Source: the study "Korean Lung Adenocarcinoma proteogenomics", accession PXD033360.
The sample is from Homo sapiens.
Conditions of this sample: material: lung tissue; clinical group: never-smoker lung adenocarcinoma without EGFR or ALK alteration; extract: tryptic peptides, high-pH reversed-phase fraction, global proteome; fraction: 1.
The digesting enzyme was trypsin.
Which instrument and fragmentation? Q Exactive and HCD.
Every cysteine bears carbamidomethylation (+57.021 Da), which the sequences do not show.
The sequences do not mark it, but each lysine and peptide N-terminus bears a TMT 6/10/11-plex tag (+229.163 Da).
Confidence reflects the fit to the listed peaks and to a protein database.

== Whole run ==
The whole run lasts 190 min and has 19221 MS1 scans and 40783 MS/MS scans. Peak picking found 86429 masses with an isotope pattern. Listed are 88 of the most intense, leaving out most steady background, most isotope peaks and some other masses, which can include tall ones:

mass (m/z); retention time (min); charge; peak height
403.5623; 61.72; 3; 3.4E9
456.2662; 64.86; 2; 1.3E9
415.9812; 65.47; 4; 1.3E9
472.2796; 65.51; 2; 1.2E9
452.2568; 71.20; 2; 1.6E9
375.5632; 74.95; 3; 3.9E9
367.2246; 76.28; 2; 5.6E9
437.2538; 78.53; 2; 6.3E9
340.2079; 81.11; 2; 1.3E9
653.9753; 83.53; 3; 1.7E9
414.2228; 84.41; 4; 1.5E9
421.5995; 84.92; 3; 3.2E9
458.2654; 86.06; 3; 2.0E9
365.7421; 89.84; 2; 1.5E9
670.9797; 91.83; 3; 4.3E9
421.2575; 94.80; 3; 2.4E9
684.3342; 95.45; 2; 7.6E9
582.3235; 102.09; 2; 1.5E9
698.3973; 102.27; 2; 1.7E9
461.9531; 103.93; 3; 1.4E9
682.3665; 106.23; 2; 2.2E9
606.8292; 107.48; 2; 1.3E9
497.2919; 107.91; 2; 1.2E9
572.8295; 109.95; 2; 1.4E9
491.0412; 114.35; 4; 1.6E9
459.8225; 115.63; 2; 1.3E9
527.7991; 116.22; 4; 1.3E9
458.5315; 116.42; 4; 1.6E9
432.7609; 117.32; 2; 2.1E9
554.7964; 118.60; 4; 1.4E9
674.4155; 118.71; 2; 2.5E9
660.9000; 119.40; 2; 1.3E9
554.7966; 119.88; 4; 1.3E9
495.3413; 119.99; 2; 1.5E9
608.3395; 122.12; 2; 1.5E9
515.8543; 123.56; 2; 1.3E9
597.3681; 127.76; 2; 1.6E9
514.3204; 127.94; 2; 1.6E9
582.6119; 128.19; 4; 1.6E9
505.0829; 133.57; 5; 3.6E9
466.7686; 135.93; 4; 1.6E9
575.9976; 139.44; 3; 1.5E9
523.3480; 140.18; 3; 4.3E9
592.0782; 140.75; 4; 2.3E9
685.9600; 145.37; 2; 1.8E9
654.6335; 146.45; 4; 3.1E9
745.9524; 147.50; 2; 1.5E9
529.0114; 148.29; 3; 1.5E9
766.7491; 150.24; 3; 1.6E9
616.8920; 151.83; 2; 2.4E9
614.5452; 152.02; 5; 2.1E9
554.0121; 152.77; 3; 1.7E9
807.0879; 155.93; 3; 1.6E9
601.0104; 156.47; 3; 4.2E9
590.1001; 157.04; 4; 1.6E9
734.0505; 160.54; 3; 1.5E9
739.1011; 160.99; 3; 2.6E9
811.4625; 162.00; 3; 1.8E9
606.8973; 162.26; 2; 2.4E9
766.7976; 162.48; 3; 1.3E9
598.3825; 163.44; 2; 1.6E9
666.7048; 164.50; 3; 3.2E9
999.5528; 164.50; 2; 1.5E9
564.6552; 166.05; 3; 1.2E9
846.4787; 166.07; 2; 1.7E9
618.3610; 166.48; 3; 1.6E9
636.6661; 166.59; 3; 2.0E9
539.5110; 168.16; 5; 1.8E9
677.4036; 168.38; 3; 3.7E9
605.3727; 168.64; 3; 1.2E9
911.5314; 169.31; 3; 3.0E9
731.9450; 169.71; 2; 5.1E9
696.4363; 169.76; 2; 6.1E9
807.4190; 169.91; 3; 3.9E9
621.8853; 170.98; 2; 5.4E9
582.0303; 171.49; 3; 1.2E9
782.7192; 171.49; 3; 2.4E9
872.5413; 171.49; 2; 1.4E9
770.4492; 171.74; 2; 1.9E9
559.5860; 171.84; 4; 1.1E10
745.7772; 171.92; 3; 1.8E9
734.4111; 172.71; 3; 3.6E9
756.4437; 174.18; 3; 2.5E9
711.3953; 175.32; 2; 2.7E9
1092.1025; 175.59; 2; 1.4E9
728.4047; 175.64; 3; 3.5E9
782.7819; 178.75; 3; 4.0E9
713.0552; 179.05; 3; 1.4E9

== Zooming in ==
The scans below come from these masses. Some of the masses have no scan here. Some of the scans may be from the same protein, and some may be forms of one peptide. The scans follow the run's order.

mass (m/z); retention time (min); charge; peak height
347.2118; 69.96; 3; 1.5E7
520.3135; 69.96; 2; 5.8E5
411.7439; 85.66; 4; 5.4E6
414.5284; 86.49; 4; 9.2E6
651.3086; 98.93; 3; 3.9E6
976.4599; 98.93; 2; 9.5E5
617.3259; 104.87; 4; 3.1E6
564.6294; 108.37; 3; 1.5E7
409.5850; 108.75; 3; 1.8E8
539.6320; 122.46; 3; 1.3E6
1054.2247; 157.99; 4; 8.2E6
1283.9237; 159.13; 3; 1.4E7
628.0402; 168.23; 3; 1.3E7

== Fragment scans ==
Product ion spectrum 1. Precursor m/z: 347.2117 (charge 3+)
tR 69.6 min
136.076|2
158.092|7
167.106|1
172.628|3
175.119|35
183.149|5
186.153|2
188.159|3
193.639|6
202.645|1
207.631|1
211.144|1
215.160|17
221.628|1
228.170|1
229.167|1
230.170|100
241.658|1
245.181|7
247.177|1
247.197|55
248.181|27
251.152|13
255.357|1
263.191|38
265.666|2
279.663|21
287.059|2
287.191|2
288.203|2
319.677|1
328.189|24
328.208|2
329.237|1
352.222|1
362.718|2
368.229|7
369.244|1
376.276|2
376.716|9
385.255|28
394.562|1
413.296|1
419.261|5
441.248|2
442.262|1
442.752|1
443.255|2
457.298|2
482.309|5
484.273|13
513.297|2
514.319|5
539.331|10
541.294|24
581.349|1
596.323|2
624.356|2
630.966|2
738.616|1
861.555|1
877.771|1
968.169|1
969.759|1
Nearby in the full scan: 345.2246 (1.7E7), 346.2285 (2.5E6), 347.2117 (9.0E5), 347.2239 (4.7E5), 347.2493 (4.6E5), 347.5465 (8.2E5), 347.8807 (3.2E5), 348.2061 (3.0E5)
Annotation:
175.12	y1
288.20	y2
385.26	y3
482.31	y4
241.66	y4²⁺
539.33	y5
193.64	b1²⁺
251.15	b2²⁺
279.66	b3²⁺
328.19	b4²⁺
376.72	b5²⁺
158.09	y1-NH3
368.23	y3-NH3
484.27	b2-NH3
541.29	b3-NH3
319.68	b4-NH3²⁺
230.17	tag ion
Match: RDGPPLR
Chance of being right: 0.99
From: Eukaryotic translation initiation factor 4H (EIF4H, Q15056)

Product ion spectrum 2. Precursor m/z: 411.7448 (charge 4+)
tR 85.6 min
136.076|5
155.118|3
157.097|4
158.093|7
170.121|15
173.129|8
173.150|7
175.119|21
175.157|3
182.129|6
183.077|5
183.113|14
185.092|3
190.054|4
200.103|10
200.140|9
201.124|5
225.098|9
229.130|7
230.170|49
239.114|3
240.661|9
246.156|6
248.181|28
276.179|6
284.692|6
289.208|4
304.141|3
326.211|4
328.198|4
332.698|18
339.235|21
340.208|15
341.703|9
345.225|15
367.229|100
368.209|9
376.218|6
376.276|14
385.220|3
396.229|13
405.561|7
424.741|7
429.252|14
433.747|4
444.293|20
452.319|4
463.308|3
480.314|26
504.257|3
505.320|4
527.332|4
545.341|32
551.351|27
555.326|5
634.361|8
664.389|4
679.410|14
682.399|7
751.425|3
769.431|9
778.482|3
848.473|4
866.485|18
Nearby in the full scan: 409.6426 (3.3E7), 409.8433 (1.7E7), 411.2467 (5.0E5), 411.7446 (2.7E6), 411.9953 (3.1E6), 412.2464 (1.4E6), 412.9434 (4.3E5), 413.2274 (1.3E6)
Annotation:
175.12	y1
246.16	y2
345.23	y3
444.29	y4
545.34	y5
682.40	y6
341.70	y6²⁺
769.43	y7
385.22	y7²⁺
866.49	y8
433.75	y8²⁺
367.23	b1
480.31	b2
240.66	b2²⁺
551.35	b3
276.18	b3²⁺
679.41	b4
340.21	b4²⁺
778.48	b5
158.09	y1-NH3
229.13	y2-NH3
328.20	y3-NH3
527.33	y5-H2O
664.39	y6-H2O
332.70	y6-H2O²⁺
751.43	y7-H2O
376.22	y7-H2O²⁺
848.47	y8-H2O
424.74	y8-H2O²⁺
339.24	a1
452.32	a2
157.10	internal-PS-CO
173.13	internal-TV-CO
183.11	internal-TV-H2O
185.09	internal-PS
200.10	internal-AQ
201.12	internal-TV
225.10	internal-SH
239.11	internal-HT
230.17	tag ion
Match: HLAQVPSHTVVAR
Chance of being right: 0.99
From: Serotransferrin (TF, P02787)

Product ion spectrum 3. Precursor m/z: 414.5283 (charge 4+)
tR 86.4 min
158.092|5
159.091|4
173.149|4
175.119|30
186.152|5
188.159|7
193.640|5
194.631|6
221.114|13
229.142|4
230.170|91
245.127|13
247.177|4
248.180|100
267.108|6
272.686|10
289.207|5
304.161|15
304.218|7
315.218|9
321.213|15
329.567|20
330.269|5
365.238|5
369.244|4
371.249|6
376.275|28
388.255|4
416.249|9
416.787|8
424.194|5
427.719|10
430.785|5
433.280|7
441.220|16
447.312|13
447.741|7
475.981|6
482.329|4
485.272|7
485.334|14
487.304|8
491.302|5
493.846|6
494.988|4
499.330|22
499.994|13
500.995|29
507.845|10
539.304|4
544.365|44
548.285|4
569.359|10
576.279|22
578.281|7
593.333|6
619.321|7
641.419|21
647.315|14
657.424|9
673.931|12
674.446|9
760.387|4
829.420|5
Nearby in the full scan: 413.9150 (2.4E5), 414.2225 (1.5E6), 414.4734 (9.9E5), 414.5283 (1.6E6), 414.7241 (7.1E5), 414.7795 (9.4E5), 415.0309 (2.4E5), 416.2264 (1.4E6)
Annotation:
376.28	y1
447.31	y2
544.37	y3
272.69	y3²⁺
641.42	y4
321.21	y4²⁺
193.64	b1²⁺
657.42	b4
507.85	b5²⁺
371.25	b6³⁺
482.33	b2-NH3
569.36	b3-NH3
499.33	b5-NH3²⁺
230.17	tag ion
Match: RLSAKPPAK
Chance of being right: 0.99
From: Non-histone chromosomal protein HMG-14 (HMGN1, P05114)

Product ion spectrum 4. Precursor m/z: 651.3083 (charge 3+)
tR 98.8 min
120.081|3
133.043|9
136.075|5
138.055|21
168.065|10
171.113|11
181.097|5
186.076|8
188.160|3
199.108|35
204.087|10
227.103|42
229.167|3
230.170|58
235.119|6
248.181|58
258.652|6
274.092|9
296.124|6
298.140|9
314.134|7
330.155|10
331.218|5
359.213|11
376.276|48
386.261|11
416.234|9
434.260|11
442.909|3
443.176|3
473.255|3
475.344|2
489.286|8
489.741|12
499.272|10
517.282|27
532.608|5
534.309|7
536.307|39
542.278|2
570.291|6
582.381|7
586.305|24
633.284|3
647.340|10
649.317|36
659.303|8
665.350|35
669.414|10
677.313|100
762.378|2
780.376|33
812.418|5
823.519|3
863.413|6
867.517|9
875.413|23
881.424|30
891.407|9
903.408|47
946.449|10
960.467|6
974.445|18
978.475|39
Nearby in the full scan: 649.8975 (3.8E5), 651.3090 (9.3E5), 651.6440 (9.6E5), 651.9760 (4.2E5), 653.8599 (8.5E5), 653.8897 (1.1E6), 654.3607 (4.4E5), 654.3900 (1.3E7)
Annotation:
376.28	y1
536.31	y2
665.35	y3
780.38	y4
881.42	y5
978.48	y6
489.74	y6²⁺
359.21	b1
416.23	b2
517.28	b3
677.31	b4
903.41	b6
974.45	b7
647.34	y3-H2O
863.41	y5-H2O
960.47	y6-H2O
499.27	b3-H2O
659.30	b4-H2O
331.22	a1
489.29	a3
649.32	a4
875.41	a6
946.45	a7
171.11	internal-PT-CO
181.10	internal-PT-H2O
199.11	internal-PT
227.10	internal-PE
296.12	internal-PTD-H2O
298.14	internal-PEA
314.13	internal-PTD
443.18	internal-PTDE
133.04	imm C(cam)
230.17	tag ion
Match: EGTCPEAPTDECK
Chance of being right: 0.99
From: Serotransferrin (TF, P02787)

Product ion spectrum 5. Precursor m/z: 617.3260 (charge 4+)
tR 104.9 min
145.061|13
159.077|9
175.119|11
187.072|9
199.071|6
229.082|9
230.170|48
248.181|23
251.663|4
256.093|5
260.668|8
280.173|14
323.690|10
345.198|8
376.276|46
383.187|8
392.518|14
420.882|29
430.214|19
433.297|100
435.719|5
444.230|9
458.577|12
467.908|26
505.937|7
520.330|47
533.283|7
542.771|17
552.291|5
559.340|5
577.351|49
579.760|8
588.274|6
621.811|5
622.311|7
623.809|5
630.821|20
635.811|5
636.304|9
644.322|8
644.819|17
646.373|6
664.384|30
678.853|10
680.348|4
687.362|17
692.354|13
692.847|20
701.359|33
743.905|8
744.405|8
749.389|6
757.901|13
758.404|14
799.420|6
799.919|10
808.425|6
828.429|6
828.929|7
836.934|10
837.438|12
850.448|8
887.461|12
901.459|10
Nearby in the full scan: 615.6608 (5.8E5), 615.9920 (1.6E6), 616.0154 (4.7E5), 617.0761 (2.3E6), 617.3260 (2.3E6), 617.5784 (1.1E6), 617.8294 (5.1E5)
Annotation:
376.28	y1
433.30	y2
520.33	y3
260.67	y3²⁺
577.35	y4
664.38	y5
850.45	y7
345.20	b1
887.46	b5
444.23	b5²⁺
588.27	b7²⁺
392.52	b7³⁺
644.82	b8²⁺
430.21	b8³⁺
701.36	b9²⁺
467.91	b9³⁺
757.90	b10²⁺
808.43	b11²⁺
836.93	b12²⁺
901.46	b13²⁺
251.66	y3-H2O²⁺
559.34	y4-H2O
280.17	y4-H2O²⁺
646.37	y5-H2O
323.69	y5-H2O²⁺
435.72	b5-NH3²⁺
579.76	b7-NH3²⁺
635.81	b8-H2O²⁺
636.30	b8-NH3²⁺
692.35	b9-H2O²⁺
692.85	b9-NH3²⁺
749.39	b10-NH3²⁺
799.42	b11-H2O²⁺
799.92	b11-NH3²⁺
828.43	b12-NH3²⁺
145.06	internal-SG
159.08	internal-TG
187.07	internal-GE
230.17	tag ion
758.40	b10²⁺+i
828.93	b12-NH3²⁺+i
837.44	b12²⁺+i
Match: DRDRDQCILITGESGSGK at M+1
Chance of being right: 0.99
From: Unconventional myosin-Ia (MYO1A, Q9UBC5)

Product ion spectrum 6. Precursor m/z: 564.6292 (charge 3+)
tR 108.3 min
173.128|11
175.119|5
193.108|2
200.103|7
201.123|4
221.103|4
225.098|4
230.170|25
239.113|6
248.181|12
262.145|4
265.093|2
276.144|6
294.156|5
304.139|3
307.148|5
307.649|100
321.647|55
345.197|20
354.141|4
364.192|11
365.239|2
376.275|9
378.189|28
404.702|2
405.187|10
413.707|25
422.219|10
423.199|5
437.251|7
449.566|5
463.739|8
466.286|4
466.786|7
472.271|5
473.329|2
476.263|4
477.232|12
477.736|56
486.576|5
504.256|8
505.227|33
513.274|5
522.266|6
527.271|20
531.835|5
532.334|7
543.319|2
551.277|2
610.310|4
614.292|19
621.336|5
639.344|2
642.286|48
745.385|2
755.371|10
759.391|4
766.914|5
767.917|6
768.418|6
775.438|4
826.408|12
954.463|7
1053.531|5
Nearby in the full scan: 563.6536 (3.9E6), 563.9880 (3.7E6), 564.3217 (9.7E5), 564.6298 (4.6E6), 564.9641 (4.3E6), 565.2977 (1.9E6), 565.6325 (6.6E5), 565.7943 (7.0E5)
Annotation:
639.34	y6
345.20	b1
505.23	b2
642.29	b3
321.65	b3²⁺
755.37	b4
378.19	b4²⁺
826.41	b5
413.71	b5²⁺
954.46	b6
477.74	b6²⁺
1053.53	b7
527.27	b7²⁺
437.25	y4-H2O
621.34	y6-H2O
404.70	b5-H2O²⁺
610.31	b9-H2O²⁺
477.23	a2
614.29	a3
173.13	internal-TV-CO
200.10	internal-AQ
201.12	internal-TV
221.10	internal-HT-H2O
225.10	internal-SH
239.11	internal-HT
423.20	internal-PSHT
522.27	internal-PSHTV
230.17	tag ion
Match: DCHLAQVPSHTVV
Chance of being right: 0.99
From: Serotransferrin (TF, P02787)

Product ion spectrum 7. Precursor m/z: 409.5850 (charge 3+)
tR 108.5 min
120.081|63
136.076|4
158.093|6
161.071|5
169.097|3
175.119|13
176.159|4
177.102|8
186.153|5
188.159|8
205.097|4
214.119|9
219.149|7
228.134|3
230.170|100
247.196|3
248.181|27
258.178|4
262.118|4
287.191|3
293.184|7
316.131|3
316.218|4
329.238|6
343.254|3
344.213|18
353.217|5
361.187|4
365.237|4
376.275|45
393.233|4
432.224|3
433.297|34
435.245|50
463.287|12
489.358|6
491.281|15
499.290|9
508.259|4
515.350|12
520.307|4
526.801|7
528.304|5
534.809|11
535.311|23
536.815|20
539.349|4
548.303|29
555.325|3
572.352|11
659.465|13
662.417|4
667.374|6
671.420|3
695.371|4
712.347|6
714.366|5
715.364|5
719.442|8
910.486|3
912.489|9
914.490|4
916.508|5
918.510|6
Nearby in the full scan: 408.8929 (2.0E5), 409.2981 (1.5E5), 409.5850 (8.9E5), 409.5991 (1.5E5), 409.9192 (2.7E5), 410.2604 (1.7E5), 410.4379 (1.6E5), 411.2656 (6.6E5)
Annotation:
376.28	y1
287.19	b1
344.21	b2
491.28	b3
548.30	b4
695.37	b5
515.35	y2-NH3
258.18	y2-NH3²⁺
662.42	y3-NH3
719.44	y4-NH3
316.22	a2
463.29	a3
520.31	a4
667.37	a5
262.12	internal-GFG
120.08	imm F
230.17	tag ion
Match: GGFGFRK
Chance of being right: 0.98
From: Eukaryotic translation initiation factor 4H (EIF4H, Q15056)

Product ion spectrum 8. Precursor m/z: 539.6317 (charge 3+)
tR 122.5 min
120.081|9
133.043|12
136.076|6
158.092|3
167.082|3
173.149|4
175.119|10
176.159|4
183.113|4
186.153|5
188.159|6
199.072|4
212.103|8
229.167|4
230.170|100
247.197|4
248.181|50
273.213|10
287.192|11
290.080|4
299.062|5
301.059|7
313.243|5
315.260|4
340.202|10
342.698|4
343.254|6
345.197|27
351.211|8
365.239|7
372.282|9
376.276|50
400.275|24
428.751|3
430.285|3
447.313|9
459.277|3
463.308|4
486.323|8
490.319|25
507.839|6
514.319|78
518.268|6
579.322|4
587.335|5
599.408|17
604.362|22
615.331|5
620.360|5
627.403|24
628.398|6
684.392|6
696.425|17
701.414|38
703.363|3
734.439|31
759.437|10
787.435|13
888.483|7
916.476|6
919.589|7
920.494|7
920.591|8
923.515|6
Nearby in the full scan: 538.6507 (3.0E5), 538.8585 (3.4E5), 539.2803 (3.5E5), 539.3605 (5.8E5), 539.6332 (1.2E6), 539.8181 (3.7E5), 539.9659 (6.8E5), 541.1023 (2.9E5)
Annotation:
376.28	y1
490.32	y2
604.36	y3
701.41	y4
351.21	y4²⁺
287.19	b1
400.28	b2
514.32	b3
627.40	b4
787.44	b5
916.48	b6
587.34	y3-NH3
684.39	y4-NH3
342.70	y4-NH3²⁺
372.28	a2
486.32	a3
599.41	a4
759.44	a5
888.48	a6
212.10	internal-PN
290.08	internal-CE
133.04	imm C(cam)
230.17	tag ion
Match: GLNLCEPNNK
Chance of being right: 0.99
From: Serotransferrin (TF, P02787)

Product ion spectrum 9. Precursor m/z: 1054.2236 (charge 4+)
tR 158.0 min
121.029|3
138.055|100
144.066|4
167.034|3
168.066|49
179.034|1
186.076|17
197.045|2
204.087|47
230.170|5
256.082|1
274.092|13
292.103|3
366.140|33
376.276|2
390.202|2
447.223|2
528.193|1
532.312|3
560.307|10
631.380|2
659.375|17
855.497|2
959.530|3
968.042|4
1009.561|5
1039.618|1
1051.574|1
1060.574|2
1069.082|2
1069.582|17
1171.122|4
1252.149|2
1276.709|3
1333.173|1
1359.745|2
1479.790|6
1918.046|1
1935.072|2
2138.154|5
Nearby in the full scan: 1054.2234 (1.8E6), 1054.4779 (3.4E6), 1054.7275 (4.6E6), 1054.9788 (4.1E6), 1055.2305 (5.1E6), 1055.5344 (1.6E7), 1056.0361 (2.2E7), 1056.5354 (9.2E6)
Annotation:
376.28	y1
1276.71	y9
390.20	b1
447.22	b2
560.31	b3
659.38	b4
855.50	b6
1039.62	b8
532.31	a3
631.38	a4
138.06	oxonium HexNAc fragment
144.07	oxonium HexNAc fragment
168.07	oxonium HexNAc-2H2O
186.08	oxonium HexNAc-H2O
204.09	oxonium HexNAc
274.09	oxonium NeuAc-H2O
292.10	oxonium NeuAc
366.14	oxonium HexHexNAc
528.19	oxonium Hex2HexNAc
968.04	Y0²⁺
1069.58	Y1²⁺
1171.12	Y2²⁺
1252.15	Y3²⁺
1333.17	Y4²⁺
1935.07	Y0
2138.15	Y1
230.17	tag ion
Match: CGLVPVLAENYN[+2278.8092]K
Chance of being right: 0.90
From: Serotransferrin (TF, P02787)

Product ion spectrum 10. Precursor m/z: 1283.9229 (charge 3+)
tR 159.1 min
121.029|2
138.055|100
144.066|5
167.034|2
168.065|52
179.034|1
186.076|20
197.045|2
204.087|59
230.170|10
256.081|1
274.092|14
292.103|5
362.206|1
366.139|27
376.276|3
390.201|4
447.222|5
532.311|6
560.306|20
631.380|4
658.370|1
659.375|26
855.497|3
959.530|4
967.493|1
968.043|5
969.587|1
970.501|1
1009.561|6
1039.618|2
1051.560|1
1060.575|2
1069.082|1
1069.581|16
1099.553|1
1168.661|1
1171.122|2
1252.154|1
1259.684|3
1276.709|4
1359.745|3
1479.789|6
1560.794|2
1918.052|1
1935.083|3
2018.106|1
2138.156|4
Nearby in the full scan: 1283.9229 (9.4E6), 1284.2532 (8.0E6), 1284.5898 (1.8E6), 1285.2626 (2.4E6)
Annotation:
376.28	y1
1276.71	y9
390.20	b1
447.22	b2
560.31	b3
659.38	b4
855.50	b6
1039.62	b8
1168.66	b9
1259.68	y9-NH3
362.21	a1
532.31	a3
631.38	a4
138.06	oxonium HexNAc fragment
144.07	oxonium HexNAc fragment
168.07	oxonium HexNAc-2H2O
186.08	oxonium HexNAc-H2O
204.09	oxonium HexNAc
274.09	oxonium NeuAc-H2O
292.10	oxonium NeuAc
366.14	oxonium HexHexNAc
968.04	Y0²⁺
1069.58	Y1²⁺
1171.12	Y2²⁺
1252.15	Y3²⁺
1935.08	Y0
2138.16	Y1
230.17	tag ion
Match: CGLVPVLAENYN[+1913.6770]K at M+1
Chance of being right: 0.90
From: Serotransferrin (TF, P02787)

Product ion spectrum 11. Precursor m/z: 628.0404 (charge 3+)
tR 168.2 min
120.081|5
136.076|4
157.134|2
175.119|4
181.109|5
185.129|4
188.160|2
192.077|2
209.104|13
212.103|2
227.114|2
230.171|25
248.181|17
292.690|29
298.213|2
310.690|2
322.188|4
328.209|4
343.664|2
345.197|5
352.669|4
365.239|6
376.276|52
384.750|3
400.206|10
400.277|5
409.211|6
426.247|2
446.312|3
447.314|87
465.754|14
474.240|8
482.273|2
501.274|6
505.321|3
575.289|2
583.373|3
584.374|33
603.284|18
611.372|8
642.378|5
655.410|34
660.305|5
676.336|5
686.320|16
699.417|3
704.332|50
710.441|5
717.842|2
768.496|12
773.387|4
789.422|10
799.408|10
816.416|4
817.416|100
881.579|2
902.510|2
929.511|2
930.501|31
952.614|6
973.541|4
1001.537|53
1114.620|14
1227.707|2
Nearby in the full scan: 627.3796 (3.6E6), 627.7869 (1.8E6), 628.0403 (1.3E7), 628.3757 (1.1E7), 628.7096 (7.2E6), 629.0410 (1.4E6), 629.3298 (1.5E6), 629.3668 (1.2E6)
Annotation:
376.28	y1
447.31	y2
584.37	y3
292.69	y3²⁺
655.41	y4
328.21	y4²⁺
768.50	y5
384.75	y5²⁺
881.58	y6
952.61	y7
345.20	b1
474.24	b2
603.28	b3
704.33	b4
817.42	b5
930.50	b6
1001.54	b7
1114.62	b8
1227.71	b9
686.32	b4-H2O
799.41	b5-H2O
575.29	a3
676.34	a4
789.42	a5
902.51	a6
973.54	a7
157.13	internal-IA-CO
181.11	internal-AH-CO
185.13	internal-IA
209.10	internal-AH
298.21	internal-LIA
322.19	internal-LAH
230.17	tag ion
Match: DEETLIALLAHAK
Chance of being right: 0.99
From: Peptidyl-tRNA hydrolase 2, mitochondrial (PTRH2, Q9Y3E5)

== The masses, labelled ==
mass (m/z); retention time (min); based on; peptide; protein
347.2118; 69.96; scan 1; RDGPPLR; EIF4H
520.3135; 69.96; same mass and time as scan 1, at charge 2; RDGPPLR; EIF4H
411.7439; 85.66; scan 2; HLAQVPSHTVVAR; TF
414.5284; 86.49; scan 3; RLSAKPPAK; HMGN1
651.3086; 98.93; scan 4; EGTCPEAPTDECK; TF
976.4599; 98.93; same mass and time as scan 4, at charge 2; EGTCPEAPTDECK; TF
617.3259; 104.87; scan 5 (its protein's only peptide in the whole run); DRDRDQCILITGESGSGK at M+1; MYO1A (rests on one peptide)
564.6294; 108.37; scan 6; DCHLAQVPSHTVV; TF
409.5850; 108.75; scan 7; GGFGFRK; EIF4H
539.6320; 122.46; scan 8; GLNLCEPNNK; TF
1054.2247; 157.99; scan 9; CGLVPVLAENYN[+2278.8092]K; TF
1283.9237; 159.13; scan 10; CGLVPVLAENYN[+1913.6770]K at M+1; TF
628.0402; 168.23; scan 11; DEETLIALLAHAK; PTRH2

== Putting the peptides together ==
- Scans 1 and 7: 2 peptides of Eukaryotic translation initiation factor 4H (EIF4H, Q15056). These scans cover residues 124-130 and 185-191 of its 248 residues.
- Scans 2, 4, 6, 8, 9 and 10: 5 peptides of Serotransferrin (TF, P02787). These scans cover residues 259-273, 347-359, 421-433 and 521-530 of its 698 residues.